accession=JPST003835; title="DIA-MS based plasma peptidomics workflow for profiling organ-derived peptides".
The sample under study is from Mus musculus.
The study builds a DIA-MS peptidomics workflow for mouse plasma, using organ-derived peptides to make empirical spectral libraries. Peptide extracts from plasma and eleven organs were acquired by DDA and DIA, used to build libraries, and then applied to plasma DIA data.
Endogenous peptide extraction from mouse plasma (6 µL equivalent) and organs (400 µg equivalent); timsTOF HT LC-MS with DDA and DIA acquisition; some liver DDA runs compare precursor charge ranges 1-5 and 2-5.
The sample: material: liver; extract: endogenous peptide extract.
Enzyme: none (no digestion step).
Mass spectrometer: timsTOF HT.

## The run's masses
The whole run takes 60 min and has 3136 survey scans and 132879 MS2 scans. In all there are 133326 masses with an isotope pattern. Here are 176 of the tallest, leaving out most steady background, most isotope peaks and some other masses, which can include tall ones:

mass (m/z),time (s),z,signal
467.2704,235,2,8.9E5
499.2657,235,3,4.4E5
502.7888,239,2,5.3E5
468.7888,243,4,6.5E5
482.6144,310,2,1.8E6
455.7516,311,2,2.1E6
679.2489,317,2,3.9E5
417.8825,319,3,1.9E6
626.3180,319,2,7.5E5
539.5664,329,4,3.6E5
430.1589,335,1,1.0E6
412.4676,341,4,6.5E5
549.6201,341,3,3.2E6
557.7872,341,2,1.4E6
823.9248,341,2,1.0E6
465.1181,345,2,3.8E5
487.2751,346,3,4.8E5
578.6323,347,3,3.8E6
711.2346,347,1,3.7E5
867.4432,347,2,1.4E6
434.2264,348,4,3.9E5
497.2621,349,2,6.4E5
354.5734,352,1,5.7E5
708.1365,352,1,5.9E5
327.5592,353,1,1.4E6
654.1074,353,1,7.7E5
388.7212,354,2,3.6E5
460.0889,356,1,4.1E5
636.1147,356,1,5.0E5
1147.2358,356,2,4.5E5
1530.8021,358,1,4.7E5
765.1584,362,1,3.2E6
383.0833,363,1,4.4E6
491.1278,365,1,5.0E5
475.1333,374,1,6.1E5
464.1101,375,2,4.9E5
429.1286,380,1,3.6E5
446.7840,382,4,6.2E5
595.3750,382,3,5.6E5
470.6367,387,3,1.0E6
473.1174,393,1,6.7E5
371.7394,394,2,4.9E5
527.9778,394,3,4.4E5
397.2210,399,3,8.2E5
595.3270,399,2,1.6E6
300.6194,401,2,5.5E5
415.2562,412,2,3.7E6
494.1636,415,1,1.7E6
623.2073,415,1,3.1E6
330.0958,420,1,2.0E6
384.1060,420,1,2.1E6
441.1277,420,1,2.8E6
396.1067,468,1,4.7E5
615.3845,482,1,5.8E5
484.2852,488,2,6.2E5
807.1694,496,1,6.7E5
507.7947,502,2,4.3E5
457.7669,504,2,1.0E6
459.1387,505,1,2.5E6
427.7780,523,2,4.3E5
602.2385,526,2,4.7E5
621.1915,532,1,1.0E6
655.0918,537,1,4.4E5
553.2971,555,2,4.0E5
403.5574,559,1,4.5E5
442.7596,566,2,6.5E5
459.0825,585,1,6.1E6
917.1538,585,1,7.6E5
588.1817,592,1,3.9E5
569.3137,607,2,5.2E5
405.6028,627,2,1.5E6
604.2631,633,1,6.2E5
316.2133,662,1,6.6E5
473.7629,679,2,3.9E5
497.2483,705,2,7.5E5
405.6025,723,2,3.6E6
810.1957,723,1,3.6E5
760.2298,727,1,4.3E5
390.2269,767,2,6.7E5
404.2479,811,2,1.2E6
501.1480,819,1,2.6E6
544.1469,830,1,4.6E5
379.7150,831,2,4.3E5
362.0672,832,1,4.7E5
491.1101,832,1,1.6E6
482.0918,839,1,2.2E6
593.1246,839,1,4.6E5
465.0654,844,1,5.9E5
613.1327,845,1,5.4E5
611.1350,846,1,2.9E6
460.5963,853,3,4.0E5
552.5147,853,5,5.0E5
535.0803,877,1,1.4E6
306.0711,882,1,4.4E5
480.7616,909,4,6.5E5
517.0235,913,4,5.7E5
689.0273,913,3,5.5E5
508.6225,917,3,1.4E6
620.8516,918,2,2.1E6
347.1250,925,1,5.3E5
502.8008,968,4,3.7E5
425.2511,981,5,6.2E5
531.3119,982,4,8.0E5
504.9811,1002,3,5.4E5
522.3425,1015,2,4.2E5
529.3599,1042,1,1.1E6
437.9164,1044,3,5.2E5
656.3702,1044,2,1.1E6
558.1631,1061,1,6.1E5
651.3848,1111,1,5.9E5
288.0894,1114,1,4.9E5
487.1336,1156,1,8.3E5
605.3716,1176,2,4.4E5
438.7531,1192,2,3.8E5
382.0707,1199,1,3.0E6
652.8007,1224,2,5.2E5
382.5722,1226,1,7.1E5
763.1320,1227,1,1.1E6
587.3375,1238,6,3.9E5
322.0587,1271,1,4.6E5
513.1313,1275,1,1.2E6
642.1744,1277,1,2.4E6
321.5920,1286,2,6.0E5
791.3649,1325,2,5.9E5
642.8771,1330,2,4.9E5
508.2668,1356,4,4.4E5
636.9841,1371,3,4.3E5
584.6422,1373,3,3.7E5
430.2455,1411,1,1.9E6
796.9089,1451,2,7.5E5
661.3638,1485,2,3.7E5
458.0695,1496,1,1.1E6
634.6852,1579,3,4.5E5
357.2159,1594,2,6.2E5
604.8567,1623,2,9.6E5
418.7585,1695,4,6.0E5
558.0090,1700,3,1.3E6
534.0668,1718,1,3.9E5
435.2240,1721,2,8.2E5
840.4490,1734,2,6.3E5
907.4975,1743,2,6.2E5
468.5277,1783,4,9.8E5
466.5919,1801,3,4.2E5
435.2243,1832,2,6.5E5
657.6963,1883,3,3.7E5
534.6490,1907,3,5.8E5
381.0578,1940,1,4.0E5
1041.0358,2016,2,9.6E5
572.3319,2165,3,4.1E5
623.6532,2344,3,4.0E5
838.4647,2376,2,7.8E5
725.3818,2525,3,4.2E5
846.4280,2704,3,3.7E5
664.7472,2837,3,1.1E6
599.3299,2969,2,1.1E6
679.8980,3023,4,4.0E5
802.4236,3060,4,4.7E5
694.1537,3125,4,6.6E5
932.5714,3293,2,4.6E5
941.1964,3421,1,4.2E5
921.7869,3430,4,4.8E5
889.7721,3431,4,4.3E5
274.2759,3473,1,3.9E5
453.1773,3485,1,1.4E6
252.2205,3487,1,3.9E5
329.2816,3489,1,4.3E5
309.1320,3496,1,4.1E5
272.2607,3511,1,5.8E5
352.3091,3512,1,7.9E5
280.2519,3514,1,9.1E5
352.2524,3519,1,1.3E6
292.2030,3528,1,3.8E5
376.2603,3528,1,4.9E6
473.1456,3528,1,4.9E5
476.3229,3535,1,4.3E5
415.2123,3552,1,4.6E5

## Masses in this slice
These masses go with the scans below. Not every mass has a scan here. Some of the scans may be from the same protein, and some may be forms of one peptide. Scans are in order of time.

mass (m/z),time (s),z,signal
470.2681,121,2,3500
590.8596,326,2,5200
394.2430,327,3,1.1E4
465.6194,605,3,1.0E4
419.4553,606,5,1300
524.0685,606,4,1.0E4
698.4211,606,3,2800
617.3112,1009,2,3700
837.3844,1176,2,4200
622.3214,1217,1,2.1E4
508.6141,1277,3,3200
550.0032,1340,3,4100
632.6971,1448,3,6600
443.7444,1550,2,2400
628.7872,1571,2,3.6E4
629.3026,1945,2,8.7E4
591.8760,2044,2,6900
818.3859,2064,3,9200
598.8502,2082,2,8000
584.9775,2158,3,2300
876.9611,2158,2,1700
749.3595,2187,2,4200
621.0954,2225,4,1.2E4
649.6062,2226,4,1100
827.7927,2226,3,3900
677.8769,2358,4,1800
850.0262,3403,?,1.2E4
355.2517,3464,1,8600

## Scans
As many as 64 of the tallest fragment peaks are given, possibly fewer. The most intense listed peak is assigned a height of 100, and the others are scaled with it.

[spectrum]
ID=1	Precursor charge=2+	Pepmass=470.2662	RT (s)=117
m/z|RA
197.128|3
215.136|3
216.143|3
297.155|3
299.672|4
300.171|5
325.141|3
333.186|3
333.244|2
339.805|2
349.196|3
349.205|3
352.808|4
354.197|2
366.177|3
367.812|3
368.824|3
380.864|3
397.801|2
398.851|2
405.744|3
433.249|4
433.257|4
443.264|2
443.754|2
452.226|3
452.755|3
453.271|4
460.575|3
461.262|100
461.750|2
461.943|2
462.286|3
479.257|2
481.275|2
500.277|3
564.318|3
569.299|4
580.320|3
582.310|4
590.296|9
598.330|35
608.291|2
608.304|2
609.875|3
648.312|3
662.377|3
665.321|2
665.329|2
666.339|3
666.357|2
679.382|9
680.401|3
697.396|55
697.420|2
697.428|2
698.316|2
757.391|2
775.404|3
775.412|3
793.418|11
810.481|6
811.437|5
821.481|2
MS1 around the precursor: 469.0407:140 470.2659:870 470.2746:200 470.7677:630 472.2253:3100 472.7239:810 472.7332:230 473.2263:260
Peak assignments:
598.330	y5
299.672	y5^2+
697.396	y6 +V
349.205	y6^2+
810.481	y7 +I
405.744	y7^2+
479.257	b4
608.304	b5 +E
665.329	b6 +G
793.418	b7 +K
443.264	y4-H2O
580.320	y5-H2O
679.382	y6-H2O
590.296	b5-H2O
775.412	b7-H2O
215.136	a2
461.262	precursor-H2O^2+
461.750	precursor-NH3^2+
366.177	internal VHE
452.226	internal HEGK
Peptide call: EIVHEGKK [near certain, 99%]
Source protein: Fatty acid-binding protein, liver (Fabp1, P12710)

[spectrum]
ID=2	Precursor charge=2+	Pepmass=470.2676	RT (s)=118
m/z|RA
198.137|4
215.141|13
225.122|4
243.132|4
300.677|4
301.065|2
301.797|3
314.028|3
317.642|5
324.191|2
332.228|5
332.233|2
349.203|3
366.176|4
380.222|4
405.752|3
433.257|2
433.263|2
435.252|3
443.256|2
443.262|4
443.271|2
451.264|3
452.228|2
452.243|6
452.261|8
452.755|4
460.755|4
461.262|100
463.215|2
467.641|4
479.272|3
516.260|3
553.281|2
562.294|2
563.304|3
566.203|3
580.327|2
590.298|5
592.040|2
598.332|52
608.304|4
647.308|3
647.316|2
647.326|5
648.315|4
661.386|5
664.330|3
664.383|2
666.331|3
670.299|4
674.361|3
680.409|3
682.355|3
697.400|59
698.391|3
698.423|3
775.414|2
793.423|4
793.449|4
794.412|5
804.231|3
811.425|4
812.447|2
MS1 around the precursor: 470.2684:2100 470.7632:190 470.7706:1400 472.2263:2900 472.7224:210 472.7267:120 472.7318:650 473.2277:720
The same precursor as scan 1 and at about the same time. Recurring here: scan 1's b5, b7, y5, y6 and y6^2+.
Peak assignments:
332.228	y3 +GKK
598.332	y5 +HE
697.400	y6 +V
349.203	y6^2+
243.132	b2 +EI
608.304	b5 +VHE
793.423	b7 +GK
443.262	y4-H2O
580.327	y5-H2O
793.449	y7-NH3
225.122	b2-H2O
324.191	b3-H2O
590.298	b5-H2O
647.316	b6-H2O
775.414	b7-H2O
215.141	a2
461.262	precursor-H2O^2+
366.176	internal VHE
452.228	internal HEGK
Peptide call: EIVHEGKK [near certain, 98%]
Source protein: Fatty acid-binding protein, liver (Fabp1, P12710)

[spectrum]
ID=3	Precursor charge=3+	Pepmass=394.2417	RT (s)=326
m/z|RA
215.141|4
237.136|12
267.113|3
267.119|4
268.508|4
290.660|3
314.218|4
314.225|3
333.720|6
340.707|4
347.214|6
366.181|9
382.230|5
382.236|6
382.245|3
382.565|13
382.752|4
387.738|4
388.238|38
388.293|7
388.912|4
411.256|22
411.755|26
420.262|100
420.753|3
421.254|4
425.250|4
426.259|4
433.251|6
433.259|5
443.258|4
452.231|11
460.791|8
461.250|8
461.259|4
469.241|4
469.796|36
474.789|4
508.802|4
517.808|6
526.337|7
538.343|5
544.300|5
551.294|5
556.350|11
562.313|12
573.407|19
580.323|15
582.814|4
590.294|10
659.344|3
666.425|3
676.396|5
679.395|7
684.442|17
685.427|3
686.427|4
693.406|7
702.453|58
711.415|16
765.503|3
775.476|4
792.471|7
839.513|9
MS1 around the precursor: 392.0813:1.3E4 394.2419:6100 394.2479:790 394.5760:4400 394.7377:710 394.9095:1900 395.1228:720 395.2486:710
Against scan 2, this peptide measures about 241.18 Da heavier. Shifted by that mass, divided by the ion's charge: that scan's y3 to 573.407 (y5 here), y5 to 839.513 (y7 here), y6^2+ to 469.796 (y8^2+ here).
Peak assignments:
388.293	y3 +KIK
573.407	y5 +GK
702.453	y6 +E
839.513	y7 +H
420.262	y7^2+
469.796	y8^2+ +V
526.337	y9^2+ +I
461.259	b8^2+
517.808	b9^2+ +I
684.442	y6-H2O
685.427	y6-NH3
411.256	y7-H2O^2+
460.791	y8-H2O^2+
461.250	b4-H2O
590.294	b5-H2O
508.802	b9-H2O^2+
215.141	a2
388.238	precursor-H2O^3+
237.136	internal VH
314.218	internal GKK
366.181	internal VHE
Peptide call: EIVHEGKKIK [near certain, 99%]
Source protein: Fatty acid-binding protein, liver (Fabp1, P12710)

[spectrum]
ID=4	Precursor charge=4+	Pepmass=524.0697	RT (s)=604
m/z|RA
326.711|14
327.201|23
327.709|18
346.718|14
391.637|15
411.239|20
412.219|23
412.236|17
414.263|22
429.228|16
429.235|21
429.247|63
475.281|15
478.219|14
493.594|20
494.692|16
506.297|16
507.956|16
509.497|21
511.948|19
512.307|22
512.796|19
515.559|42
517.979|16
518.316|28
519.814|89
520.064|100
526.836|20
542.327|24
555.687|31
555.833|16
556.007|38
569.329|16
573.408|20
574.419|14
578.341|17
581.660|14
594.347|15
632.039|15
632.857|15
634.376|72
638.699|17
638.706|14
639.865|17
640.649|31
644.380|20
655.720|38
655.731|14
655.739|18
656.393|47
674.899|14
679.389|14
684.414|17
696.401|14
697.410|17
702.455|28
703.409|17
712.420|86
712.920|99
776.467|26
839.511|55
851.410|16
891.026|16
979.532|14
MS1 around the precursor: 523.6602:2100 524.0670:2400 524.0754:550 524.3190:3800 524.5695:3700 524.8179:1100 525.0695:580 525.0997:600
Against scan 3, this peptide measures about 912.55 Da heavier. The peaks in common include that scan's y5, y6 and y7.
Peak assignments:
573.408	y5
702.455	y6 +E
839.511	y7 +H
634.376	y11^2+
712.420	y13^2+ +GV
475.281	y13^3+
776.467	y14^2+ +K
517.979	y14^3+
655.720	y18^3+
429.247	b4
542.327	b5 +I
578.341	b11^2+
696.401	b13^2+ +VH
569.329	b16^3+ +EGK
674.899	y12-H2O^2+
703.409	y13-H2O^2+
411.239	b4-H2O
412.219	b4-NH3
326.711	b6-H2O^2+
327.201	b6-NH3^2+
512.796	b10-H2O^2+
519.814	precursor-NH3^4+
429.235	internal VSEI
518.316	y14^3+ isotope
520.064	precursor-NH3^4+ isotope
712.920	y13^2+ isotope
Peptide call: KGKDIKGVSEIVHEGKKIK [near certain, 99%]
Source protein: Fatty acid-binding protein, liver (Fabp1, P12710)

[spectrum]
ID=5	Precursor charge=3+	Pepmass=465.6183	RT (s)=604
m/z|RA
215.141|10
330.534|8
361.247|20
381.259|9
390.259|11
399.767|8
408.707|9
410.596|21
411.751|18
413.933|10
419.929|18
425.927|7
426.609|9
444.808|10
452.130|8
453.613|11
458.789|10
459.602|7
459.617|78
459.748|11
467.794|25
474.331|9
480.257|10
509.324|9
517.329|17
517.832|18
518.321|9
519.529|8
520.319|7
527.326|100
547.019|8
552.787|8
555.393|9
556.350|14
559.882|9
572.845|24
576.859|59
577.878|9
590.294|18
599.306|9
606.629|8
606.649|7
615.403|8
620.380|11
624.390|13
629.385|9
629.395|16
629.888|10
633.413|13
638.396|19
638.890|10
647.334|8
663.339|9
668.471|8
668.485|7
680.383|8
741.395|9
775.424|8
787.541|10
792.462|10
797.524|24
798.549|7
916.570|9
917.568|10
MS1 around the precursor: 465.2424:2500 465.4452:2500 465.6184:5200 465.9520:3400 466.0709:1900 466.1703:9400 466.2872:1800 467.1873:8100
Relative to scan 3, the neutral mass is about 214.13 Da heavier. Shifted by that mass, divided by the ion's charge: scan 3's y5 to 787.541 (y7 here), y6 to 916.570 (y8 here), y7^2+ to 527.326 (y9^2+ here), y8^2+ to 576.859 (y10^2+ here), y9^2+ to 633.413 (y11^2+ here).
Peak assignments:
361.247	y3 +KLT
474.331	y4 +I
787.541	y7 +GKK
916.570	y8 +E
458.789	y8^2+
527.326	y9^2+ +H
576.859	y10^2+ +V
633.413	y11^2+ +I
638.396	b11^2+
518.321	y9-H2O^2+
624.390	y11-H2O^2+
590.294	b5-H2O
775.424	b7-H2O
572.845	b10-H2O^2+
629.385	b11-H2O^2+
629.888	b11-NH3^2+
215.141	a2
459.617	precursor-H2O^3+
Peptide call: EIVHEGKKIKLT [near certain, 99%]
Source protein: Fatty acid-binding protein, liver (Fabp1, P12710)

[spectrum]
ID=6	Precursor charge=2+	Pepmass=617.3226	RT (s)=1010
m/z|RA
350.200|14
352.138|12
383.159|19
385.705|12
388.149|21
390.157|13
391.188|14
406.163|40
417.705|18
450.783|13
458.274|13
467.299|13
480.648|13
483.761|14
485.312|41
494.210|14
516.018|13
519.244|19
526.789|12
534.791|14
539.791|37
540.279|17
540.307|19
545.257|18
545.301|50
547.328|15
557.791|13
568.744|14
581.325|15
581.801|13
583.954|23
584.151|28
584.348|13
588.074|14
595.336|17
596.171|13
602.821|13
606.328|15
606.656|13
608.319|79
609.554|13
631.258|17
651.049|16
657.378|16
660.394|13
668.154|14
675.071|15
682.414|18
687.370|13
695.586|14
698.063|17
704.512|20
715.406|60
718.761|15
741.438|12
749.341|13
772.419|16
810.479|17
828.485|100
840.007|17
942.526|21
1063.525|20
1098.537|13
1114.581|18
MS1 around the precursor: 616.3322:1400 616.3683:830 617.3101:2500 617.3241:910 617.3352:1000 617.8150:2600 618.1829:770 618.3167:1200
Peak assignments:
406.163	y4
519.244	y5 +L
749.341	y7 +TE
1063.525	y10 +KSV
485.312	b5
715.406	b7 +TE
828.485	b8 +L
942.526	b9 +N
1114.581	b11 +GD
557.791	b11^2+
388.149	y4-H2O
631.258	y6-NH3
467.299	b5-H2O
810.479	b8-H2O
608.319	precursor-H2O^2+
Peptide call: GIKSVTELNGDT [near certain, 99%]
Source protein: Fatty acid-binding protein, liver (Fabp1, P12710)

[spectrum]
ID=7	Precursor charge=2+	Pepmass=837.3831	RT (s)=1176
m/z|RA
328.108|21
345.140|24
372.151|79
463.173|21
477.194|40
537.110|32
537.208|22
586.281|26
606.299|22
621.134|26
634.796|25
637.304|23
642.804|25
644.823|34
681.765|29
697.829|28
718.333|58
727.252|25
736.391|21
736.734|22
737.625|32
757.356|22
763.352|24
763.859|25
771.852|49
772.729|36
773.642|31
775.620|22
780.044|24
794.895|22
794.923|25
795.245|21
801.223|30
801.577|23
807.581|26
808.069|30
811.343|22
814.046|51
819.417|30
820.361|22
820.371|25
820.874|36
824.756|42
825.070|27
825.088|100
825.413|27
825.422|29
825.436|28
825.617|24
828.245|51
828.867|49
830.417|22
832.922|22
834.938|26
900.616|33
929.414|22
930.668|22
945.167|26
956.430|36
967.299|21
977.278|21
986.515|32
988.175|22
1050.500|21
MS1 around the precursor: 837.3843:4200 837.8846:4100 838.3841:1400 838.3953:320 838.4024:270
Peak assignments:
477.194	y4
718.333	y6 +LQ
771.852	y13^2+
537.208	b5
956.430	b8 +KYQ
642.804	b11^2+ +LQS
372.151	y3-H2O
763.352	y13-NH3^2+
463.173	b4-NH3
811.343	b7-NH3
697.829	b12-H2O^2+
828.867	precursor-NH3^2+
345.140	internal SQE
763.859	y13-NH3^2+ isotope
Peptide call: MNFSGKYQLQSQEN [very likely, 90%]
Source protein: Fatty acid-binding protein, liver (Fabp1, P12710)

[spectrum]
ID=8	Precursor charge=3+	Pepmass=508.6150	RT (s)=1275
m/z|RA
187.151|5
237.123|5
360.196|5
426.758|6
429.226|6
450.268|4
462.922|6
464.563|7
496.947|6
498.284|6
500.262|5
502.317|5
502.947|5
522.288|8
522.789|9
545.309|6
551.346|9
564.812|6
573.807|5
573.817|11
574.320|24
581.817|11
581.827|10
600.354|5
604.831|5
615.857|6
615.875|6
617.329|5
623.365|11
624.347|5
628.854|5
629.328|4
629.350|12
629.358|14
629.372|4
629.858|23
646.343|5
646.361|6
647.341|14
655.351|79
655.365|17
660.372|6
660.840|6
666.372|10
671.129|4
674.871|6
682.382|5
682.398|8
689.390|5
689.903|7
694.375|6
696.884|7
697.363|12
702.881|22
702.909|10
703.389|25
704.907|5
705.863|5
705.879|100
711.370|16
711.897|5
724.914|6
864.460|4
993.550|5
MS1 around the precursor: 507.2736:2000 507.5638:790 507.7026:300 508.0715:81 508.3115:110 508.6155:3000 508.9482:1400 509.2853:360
Peak assignments:
864.460	y7
545.309	y9^2+ +PK
573.817	y10^2+ +G
655.351	y11^2+ +Y
705.879	y12^2+ +T
660.372	b6
629.350	b11^2+
702.881	b12^2+ +F
564.812	y10-H2O^2+
646.343	y11-H2O^2+
697.363	y12-NH3^2+
360.196	b3-H2O
694.375	b12-NH3^2+
703.389	b12^2+ isotope
Peptide call: ITYGPKVVRNEFT [near certain, 99%]
Source protein: Fatty acid-binding protein, liver (Fabp1, P12710)

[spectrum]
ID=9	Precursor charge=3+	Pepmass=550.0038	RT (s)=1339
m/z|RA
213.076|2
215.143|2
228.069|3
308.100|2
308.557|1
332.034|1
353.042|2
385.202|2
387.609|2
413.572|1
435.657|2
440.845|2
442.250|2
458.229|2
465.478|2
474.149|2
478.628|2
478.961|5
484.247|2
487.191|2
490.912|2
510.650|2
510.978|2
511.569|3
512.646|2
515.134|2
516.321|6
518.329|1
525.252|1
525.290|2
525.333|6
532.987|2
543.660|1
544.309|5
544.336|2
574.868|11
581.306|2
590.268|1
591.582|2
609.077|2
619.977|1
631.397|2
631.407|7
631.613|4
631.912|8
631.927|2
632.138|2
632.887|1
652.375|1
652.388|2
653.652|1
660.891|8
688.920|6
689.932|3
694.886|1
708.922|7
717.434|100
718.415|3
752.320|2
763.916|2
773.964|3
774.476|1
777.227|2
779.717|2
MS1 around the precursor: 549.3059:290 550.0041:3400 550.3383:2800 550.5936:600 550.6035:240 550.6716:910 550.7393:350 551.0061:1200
Peak assignments:
525.333	y8^2+
574.868	y9^2+ +V
631.407	y10^2+ +I
688.920	y11^2+ +D
717.434	y12^2+ +G
773.964	y13^2+ +L
516.321	y8-H2O^2+
708.922	y12-NH3^2+
631.912	y10^2+ isotope
Peptide call: TLGDIVYKRVSKRI [very likely, 90%]
Source protein: Fatty acid-binding protein, liver (Fabp1, P12710)

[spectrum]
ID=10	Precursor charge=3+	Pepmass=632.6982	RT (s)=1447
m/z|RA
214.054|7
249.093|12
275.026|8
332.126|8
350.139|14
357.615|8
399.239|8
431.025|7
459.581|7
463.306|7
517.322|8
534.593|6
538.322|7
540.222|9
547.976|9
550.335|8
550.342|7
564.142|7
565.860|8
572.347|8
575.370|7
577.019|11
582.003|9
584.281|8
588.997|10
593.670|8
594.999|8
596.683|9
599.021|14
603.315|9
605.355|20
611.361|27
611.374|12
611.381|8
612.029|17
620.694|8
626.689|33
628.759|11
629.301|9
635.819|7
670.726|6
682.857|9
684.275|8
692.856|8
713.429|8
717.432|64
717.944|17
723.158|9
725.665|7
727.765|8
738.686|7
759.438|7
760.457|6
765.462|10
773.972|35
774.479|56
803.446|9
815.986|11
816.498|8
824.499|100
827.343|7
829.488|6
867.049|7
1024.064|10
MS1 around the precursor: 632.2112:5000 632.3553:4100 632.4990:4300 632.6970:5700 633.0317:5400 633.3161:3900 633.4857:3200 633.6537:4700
Peak assignments:
717.432	y12^2+
773.972	y13^2+ +L
824.499	y14^2+ +T
249.093	b2 +TM[Oxidation]
350.139	b3 +T
565.860	y9-H2O^2+
765.462	y13-NH3^2+
815.986	y14-NH3^2+
332.126	b3-H2O
611.361	precursor-CH4SO^3+
626.689	precursor-H2O^3+
774.479	y13^2+ isotope
Peptide call: TM[Oxidation]TLGDIVYKRVSKRI [toss-up, 60%] / other [toss-up, 40%]
Source protein: Fatty acid-binding protein, liver (Fabp1, P12710), if the peptide is right

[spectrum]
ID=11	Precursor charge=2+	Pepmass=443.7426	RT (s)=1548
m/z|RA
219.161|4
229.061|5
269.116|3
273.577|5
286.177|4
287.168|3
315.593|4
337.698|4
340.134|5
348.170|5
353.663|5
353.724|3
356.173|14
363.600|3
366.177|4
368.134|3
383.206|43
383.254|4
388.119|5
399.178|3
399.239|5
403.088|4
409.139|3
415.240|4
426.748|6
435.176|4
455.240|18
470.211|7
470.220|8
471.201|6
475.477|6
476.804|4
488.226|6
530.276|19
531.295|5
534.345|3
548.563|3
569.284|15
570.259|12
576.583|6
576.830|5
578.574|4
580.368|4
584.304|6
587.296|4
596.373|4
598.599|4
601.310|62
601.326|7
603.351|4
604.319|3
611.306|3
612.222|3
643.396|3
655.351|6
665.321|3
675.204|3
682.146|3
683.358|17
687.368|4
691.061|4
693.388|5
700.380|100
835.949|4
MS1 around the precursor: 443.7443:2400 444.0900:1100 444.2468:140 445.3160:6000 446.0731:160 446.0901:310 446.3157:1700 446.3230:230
Peak assignments:
383.206	y3 +HNL
530.276	y4 +F
601.310	y5 +A
700.380	y6 +V
286.177	b3 +SVV
366.177	y3-NH3
683.358	y6-NH3
356.173	internal AFH
399.178	internal FHN
455.240	internal VAFH
470.220	internal AFHN
Peptide call: SVVAFHNL [very likely, 90%]
Source protein: Protein C-mannosyl-transferase DPY19L3 (Dpy19l3, Q71B07)

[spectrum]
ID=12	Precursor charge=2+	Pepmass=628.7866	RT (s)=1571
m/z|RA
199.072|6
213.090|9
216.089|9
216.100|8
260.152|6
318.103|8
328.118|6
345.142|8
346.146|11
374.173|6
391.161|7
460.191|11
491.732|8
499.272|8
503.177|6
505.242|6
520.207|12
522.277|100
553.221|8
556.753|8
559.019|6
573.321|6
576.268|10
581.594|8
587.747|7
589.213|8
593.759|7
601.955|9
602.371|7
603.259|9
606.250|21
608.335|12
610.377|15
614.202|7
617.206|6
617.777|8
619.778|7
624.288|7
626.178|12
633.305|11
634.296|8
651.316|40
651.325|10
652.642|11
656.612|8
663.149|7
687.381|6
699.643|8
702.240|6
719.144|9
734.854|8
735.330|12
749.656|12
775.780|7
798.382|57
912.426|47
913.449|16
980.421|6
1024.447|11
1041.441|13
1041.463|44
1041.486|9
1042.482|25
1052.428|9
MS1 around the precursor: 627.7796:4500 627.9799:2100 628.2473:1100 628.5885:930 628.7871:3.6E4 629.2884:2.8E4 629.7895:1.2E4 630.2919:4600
Peak assignments:
522.277	y4
651.316	y5 +E
798.382	y6 +F
912.426	y7 +N
1041.463	y8 +E
216.100	b2 +SQ
345.142	b3 +E
606.250	b5 +NF
505.242	y4-NH3
633.305	y5-H2O
634.296	y5-NH3
1024.447	y8-NH3
576.268	y9-H2O^2+
199.072	b2-NH3
328.118	b3-NH3
619.778	precursor-H2O^2+
374.173	internal FEP
391.161	internal ENF
Peptide call: SQENFEPFMK [near certain, 99%]
Source protein: Fatty acid-binding protein, liver (Fabp1, P12710)

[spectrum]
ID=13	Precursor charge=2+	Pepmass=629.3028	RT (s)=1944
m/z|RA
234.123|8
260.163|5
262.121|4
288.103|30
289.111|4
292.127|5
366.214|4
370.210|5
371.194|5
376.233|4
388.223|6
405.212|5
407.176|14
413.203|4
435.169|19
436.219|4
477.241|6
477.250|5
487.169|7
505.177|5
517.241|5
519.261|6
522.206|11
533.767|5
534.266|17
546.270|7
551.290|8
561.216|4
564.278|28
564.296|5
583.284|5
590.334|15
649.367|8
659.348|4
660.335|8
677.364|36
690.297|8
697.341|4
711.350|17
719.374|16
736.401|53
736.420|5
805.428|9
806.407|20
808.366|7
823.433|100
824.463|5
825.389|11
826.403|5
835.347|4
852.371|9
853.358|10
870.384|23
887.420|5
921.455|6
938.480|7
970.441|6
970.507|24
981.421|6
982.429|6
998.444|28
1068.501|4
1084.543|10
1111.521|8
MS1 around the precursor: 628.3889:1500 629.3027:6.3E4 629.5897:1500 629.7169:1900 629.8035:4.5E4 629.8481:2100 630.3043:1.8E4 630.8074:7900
Peak assignments:
260.163	y2 +LQ
388.223	y3 +Q
551.290	y4 +Y
736.401	y6 +GK
823.433	y7 +S
970.507	y8 +F
1084.543	y9 +N
288.103	b2 +[Acetyl]-MN
435.169	b3 +F
522.206	b4 +S
870.384	b7 +GKY
998.444	b8 +Q
1111.521	b9 +L
370.210	y3-H2O
371.194	y3-NH3
534.266	y4-NH3
719.374	y6-NH3
805.428	y7-H2O
806.407	y7-NH3
477.241	y8-NH3^2+
533.767	y9-H2O^2+
505.177	b4-NH3
561.216	b5-H2O
690.297	b6-NH3
852.371	b7-H2O
853.358	b7-NH3
981.421	b8-NH3
407.176	a3
234.123	internal NF-CO
262.121	internal NF
405.212	internal YQL
436.219	internal SGKY
477.250	internal GKYQ
982.429	b8-NH3 isotope
Peptide call: [Acetyl]-MNFSGKYQLQ [near certain, 99%]
Source protein: Fatty acid-binding protein, liver (Fabp1, P12710)

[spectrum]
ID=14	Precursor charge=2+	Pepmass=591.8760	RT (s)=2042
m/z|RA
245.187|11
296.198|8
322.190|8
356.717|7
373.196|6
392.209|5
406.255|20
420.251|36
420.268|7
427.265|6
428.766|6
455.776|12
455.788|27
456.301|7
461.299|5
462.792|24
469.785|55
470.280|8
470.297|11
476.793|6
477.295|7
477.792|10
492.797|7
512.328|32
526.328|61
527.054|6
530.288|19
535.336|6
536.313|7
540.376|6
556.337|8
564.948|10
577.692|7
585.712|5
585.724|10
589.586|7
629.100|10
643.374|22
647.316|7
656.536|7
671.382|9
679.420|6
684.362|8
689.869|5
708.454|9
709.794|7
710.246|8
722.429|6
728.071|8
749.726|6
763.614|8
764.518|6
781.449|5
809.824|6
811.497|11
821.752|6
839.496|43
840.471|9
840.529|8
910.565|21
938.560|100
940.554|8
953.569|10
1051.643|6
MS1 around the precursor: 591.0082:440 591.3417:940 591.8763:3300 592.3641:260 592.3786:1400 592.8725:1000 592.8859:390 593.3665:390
Peak assignments:
245.187	y2 +LL
540.376	y5 +PVV
530.288	b4
643.374	b5 +I
322.190	b5^2+
839.496	b7 +PV
420.251	b7^2+
938.560	b8 +V
469.785	b8^2+
1051.643	b9 +L
526.328	b9^2+
811.497	a7
910.565	a8
296.198	internal PVV
Peptide call: MKNRIPVVLL [near certain, 99%]
Source protein: Nicotinamide/nicotinic acid mononucleotide adenylyltransferase 3 (Nmnat3, Q99JR6)

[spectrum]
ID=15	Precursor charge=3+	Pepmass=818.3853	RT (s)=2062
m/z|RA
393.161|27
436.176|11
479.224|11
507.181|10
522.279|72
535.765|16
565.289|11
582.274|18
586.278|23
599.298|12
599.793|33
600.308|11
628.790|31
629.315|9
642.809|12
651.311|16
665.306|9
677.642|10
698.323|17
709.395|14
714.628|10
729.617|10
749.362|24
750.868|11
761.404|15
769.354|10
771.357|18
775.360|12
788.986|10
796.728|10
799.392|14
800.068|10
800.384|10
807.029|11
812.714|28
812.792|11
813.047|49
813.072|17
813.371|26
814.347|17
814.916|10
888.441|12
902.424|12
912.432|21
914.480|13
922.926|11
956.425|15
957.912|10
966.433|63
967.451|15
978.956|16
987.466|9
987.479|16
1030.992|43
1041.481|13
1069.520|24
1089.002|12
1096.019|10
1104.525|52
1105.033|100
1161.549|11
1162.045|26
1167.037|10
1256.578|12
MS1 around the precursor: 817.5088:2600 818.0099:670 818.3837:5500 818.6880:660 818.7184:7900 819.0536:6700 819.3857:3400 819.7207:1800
Relative to scan 7, the neutral mass is about 779.38 Da heavier. Recurring here: scan 7's b8 and b11^2+. Moved by the same mass, divided by the ion's charge: that scan's y4 to 1256.578 (y10 here), y13^2+ to 1161.549 (y19^2+ here).
Peak assignments:
522.279	y4
651.311	y5 +E
912.432	y7 +NF
1041.481	y8 +E
1256.578	y10 +SQ
628.790	y10^2+
749.362	y12^2+ +LQ
813.371	y13^2+ +Q
987.479	y16^2+ +GKY
1030.992	y17^2+ +S
1104.525	y18^2+ +F
1161.549	y19^2+ +N
393.161	b3 +MNF
665.306	b6 +SGK
956.425	b8 +YQ
1069.520	b9 +L
599.298	b10^2+ +Q
642.809	b11^2+ +S
771.357	b13^2+ +QE
966.433	b16^2+ +NFE
978.956	y16-NH3^2+
1096.019	y18-NH3^2+
698.323	b12-NH3^2+
957.912	b16-NH3^2+
812.714	precursor-NH3^3+
813.047	precursor-NH3^3+ isotope
1105.033	y18^2+ isotope
1162.045	y19^2+ isotope
Peptide call: MNFSGKYQLQSQENFEPFMK [near certain, 99%]
Source protein: Fatty acid-binding protein, liver (Fabp1, P12710)

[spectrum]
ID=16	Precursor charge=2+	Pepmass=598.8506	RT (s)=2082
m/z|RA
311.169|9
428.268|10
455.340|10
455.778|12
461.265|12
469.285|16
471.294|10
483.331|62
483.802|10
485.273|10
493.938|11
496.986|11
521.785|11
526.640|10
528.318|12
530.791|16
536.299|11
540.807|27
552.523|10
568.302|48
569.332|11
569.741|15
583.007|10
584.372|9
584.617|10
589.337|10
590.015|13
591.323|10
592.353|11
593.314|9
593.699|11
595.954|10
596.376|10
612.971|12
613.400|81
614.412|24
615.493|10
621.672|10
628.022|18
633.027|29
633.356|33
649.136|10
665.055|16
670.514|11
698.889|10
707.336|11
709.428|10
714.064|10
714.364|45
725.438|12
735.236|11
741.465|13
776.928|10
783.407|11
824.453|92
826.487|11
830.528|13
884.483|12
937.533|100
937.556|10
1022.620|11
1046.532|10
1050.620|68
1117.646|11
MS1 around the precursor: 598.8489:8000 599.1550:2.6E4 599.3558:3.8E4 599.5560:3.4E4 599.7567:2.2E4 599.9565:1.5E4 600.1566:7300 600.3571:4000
Peak assignments:
714.364	y6
884.483	y8 +GL
483.331	b5
709.428	b7 +PE
824.453	b8 +D
937.533	b9 +L
1050.620	b10 +I
1022.620	a10
568.302	internal PEDLI
Peptide call: KAIGLPEDLIQ [near certain, 99%]
Source protein: Fatty acid-binding protein, liver (Fabp1, P12710)

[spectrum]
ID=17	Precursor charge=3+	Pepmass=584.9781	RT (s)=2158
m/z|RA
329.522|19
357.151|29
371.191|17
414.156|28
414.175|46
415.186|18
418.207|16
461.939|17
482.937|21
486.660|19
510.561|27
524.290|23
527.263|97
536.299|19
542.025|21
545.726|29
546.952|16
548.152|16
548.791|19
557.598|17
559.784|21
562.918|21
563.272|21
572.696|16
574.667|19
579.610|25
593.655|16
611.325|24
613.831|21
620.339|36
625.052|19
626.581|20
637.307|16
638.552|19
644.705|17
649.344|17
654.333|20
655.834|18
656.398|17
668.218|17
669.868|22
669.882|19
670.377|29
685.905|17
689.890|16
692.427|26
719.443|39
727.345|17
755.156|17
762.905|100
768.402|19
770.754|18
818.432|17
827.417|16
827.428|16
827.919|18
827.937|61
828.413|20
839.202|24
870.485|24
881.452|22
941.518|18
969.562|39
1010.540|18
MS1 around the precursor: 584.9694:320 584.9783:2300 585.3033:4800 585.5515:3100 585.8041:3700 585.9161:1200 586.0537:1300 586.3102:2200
Peak assignments:
357.151	y4
414.175	y5 +G
527.263	y6 +L
1010.540	y10
620.339	y12^2+ +KT
669.868	y13^2+ +V
762.905	y15^2+ +GE
827.428	y16^2+ +E
415.186	b4
969.562	b9
613.831	b11^2+ +EQ
670.377	b12^2+ +L
637.307	y7-H2O
611.325	y12-H2O^2+
818.432	y16-H2O^2+
689.890	b13-H2O^2+
371.191	internal LEQ
Peptide call: VEGEVKTLLEQLGGSGH [near certain, 99%]
Source protein: NLR family member X1 (Nlrx1, Q3TL44)

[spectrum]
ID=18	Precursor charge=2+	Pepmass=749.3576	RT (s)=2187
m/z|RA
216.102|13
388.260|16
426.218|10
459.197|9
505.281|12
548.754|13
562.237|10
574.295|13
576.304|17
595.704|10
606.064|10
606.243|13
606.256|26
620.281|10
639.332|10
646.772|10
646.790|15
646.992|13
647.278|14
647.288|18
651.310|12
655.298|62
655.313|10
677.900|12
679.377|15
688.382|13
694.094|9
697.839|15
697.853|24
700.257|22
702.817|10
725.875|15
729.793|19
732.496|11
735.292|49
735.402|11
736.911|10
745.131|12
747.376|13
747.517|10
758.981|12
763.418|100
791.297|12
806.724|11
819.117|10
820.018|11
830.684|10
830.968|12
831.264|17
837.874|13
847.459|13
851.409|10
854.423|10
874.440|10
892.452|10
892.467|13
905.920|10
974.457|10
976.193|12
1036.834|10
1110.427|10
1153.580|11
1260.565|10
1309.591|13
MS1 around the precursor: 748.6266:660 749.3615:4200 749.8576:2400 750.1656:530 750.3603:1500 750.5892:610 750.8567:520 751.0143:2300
Compared with scan 12, the neutral mass is about 241.14 Da heavier. Shared peaks include scan 12's b2 and b5. Shifted by that mass: that scan's y4 to 763.418 (y7 here), y5 to 892.467 (y8 here), y7 to 1153.580 (y10 here).
Peak assignments:
388.260	y4
763.418	y7 +PFM
892.467	y8 +E
1153.580	y10 +NF
216.102	b2 +SQ
606.256	b5 +ENF
735.292	b6 +E
1309.591	b11
655.298	b11^2+
874.440	y8-H2O
646.790	b11-NH3^2+
647.288	b11-NH3^2+ isotope
Peptide call: SQENFEPFMKAIG [near certain, 99%]
Source protein: Fatty acid-binding protein, liver (Fabp1, P12710)

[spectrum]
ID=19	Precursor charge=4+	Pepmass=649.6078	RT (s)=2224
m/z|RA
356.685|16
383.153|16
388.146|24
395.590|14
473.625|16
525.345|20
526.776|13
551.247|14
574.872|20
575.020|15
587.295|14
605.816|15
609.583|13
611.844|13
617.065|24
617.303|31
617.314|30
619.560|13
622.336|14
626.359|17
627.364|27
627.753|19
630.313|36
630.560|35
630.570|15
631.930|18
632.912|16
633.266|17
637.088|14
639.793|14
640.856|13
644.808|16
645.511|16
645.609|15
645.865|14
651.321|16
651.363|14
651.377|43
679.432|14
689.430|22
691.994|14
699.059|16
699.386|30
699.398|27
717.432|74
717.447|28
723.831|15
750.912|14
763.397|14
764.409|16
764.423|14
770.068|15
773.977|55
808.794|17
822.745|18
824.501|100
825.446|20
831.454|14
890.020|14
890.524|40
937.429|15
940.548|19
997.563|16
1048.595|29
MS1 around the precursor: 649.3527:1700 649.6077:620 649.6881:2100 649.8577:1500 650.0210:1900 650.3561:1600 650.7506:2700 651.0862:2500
Compared with scan 9, the neutral mass is about 947.41 Da heavier. Shared peaks include that scan's y9^2+, y12^2+ and y13^2+.
Peak assignments:
574.872	y9^2+
717.432	y12^2+ +GDI
773.977	y13^2+ +L
824.501	y14^2+ +T
890.020	y15^2+ +M
940.548	y16^2+ +T
627.364	y16^3+
997.563	y17^2+ +N
699.059	y18^3+ +T
808.794	y21^3+ +DTI
388.146	b4
770.068	b21^3+
699.398	y18^3+ isotope
Peptide call: NGDTITNTMTLGDIVYKRVSKRI [near certain, 99%]
Source protein: Fatty acid-binding protein, liver (Fabp1, P12710)

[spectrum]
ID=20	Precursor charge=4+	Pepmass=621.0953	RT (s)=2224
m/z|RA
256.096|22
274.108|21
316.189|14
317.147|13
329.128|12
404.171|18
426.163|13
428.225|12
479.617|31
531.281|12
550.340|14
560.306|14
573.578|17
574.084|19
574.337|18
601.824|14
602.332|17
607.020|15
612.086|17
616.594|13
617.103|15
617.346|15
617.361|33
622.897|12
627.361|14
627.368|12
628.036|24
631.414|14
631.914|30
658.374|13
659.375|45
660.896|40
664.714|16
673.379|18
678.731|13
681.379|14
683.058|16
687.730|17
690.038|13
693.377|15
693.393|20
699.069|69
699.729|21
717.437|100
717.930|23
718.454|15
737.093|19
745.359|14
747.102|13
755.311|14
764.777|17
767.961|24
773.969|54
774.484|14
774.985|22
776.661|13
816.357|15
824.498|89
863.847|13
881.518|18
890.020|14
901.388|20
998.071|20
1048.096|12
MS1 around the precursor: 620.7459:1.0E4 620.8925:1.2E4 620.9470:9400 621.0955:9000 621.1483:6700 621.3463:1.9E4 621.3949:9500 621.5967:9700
Against scan 19, this peptide measures about 114.05 Da lighter. The peaks in common include scan 19's y12^2+, y13^2+, y14^2+, y15^2+, y16^3+ and y18^3+.
Peak assignments:
631.414	y10^2+
717.437	y12^2+ +GD
773.969	y13^2+ +L
824.498	y14^2+ +T
890.020	y15^2+ +M
627.368	y16^3+ +T
1048.096	y18^2+ +TN
699.069	y18^3+
274.108	b3 +GDT
622.897	y10-NH3^2+
881.518	y15-NH3^2+
256.096	b3-H2O
816.357	b8-H2O
616.594	precursor-H2O^4+
316.189	internal TIT
317.147	internal TNT
Peptide call: GDTITNTMTLGDIVYKRVSKRI [very likely, 90%]
Source protein: Fatty acid-binding protein, liver (Fabp1, P12710)

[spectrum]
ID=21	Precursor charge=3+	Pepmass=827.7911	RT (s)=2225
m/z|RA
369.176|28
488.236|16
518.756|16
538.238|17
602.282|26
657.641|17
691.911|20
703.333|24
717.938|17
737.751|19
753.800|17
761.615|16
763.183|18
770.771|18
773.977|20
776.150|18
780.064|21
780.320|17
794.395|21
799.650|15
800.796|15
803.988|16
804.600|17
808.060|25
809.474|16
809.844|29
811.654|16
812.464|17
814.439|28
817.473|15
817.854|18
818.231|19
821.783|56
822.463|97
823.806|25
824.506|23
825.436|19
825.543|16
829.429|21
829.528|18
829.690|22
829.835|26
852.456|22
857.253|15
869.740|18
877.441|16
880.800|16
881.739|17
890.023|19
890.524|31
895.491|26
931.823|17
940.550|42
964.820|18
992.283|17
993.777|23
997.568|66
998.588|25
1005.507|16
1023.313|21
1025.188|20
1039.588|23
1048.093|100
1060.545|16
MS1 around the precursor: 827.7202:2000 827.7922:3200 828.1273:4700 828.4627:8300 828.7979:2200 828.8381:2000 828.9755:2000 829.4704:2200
The same neutral mass as scan 20, in a different charge state and at about the same time. Recurring here: scan 20's y13^2+, y14^2+, y15^2+ and y18^2+.
Peak assignments:
773.977	y13^2+
824.506	y14^2+ +T
890.023	y15^2+ +M
940.550	y16^2+ +T
997.568	y17^2+ +N
1048.093	y18^2+ +T
488.236	b5
602.282	b6 +N
703.333	b7 +T
1039.588	y18-NH3^2+
369.176	b4-H2O
821.783	precursor-H2O^3+
890.524	y15^2+ isotope
Peptide call: GDTITNTMTLGDIVYKRVSKRI [very likely, 90%]
Source protein: Fatty acid-binding protein, liver (Fabp1, P12710)

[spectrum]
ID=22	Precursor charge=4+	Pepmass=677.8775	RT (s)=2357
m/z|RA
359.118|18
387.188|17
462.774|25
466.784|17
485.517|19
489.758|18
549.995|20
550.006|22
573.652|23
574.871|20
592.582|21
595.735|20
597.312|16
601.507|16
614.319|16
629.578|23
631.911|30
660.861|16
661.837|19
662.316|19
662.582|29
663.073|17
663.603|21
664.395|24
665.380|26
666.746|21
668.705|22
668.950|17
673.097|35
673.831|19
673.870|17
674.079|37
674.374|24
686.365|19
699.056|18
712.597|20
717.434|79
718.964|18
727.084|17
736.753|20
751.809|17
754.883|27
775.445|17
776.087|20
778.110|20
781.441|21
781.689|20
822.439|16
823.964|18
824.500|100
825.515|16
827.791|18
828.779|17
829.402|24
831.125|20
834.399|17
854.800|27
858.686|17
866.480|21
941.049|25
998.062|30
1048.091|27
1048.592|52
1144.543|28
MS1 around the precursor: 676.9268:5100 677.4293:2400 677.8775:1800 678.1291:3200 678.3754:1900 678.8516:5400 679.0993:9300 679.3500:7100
Against scan 19, this peptide measures about 113.08 Da heavier. The peaks in common include scan 19's y9^2+, y12^2+, y14^2+ and y18^3+.
Peak assignments:
574.871	y9^2+
717.434	y12^2+ +GDI
824.500	y14^2+ +TL
550.006	y14^3+
665.380	y17^3+ +NTM
1048.091	y18^2+ +T
699.056	y18^3+
736.753	y19^3+ +I
827.791	y22^3+ +GDT
614.319	b6
829.402	b8 +TN
1144.543	b11-H2O
387.188	internal GDTI
1048.592	y18^2+ isotope
Peptide call: LNGDTITNTMTLGDIVYKRVSKRI [very likely, 90%]
Source protein: Fatty acid-binding protein, liver (Fabp1, P12710)

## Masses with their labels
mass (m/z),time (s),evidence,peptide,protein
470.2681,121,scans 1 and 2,EIVHEGKK,Fabp1
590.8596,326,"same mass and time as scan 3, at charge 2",EIVHEGKKIK,Fabp1
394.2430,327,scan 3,EIVHEGKKIK,Fabp1
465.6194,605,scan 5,EIVHEGKKIKLT,Fabp1
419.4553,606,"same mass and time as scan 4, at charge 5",KGKDIKGVSEIVHEGKKIK,Fabp1
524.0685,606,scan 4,KGKDIKGVSEIVHEGKKIK,Fabp1
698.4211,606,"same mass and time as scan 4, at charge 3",KGKDIKGVSEIVHEGKKIK,Fabp1
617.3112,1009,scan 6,GIKSVTELNGDT,Fabp1
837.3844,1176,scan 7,MNFSGKYQLQSQEN,Fabp1
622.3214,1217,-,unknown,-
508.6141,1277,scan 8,ITYGPKVVRNEFT,Fabp1
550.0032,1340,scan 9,TLGDIVYKRVSKRI,Fabp1
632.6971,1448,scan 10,TM[Oxidation]TLGDIVYKRVSKRI (uncertain),"Fabp1, if the peptide is right"
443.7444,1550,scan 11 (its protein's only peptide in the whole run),SVVAFHNL,Dpy19l3 (rests on one peptide)
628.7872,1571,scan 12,SQENFEPFMK,Fabp1
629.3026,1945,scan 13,[Acetyl]-MNFSGKYQLQ,Fabp1
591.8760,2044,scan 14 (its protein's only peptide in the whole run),MKNRIPVVLL,Nmnat3 (rests on one peptide)
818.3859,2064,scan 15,MNFSGKYQLQSQENFEPFMK,Fabp1
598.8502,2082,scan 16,KAIGLPEDLIQ,Fabp1
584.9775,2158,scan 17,VEGEVKTLLEQLGGSGH,Nlrx1
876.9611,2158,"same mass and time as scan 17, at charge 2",VEGEVKTLLEQLGGSGH,Nlrx1
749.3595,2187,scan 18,SQENFEPFMKAIG,Fabp1
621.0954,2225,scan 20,GDTITNTMTLGDIVYKRVSKRI,Fabp1
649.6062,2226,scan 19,NGDTITNTMTLGDIVYKRVSKRI,Fabp1
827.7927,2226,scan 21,GDTITNTMTLGDIVYKRVSKRI,Fabp1
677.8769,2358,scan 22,LNGDTITNTMTLGDIVYKRVSKRI,Fabp1
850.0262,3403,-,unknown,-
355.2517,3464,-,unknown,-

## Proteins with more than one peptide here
- Scans 1, 2, 3, 4, 5, 6, 7, 8, 9, 12, 13, 15, 16, 18, 19, 20, 21 and 22: 16 peptides of Fatty acid-binding protein, liver (Fabp1, P12710). These scans cover residues 1-64 and 97-127 of its 127 residues. Scan 10 may belong here too.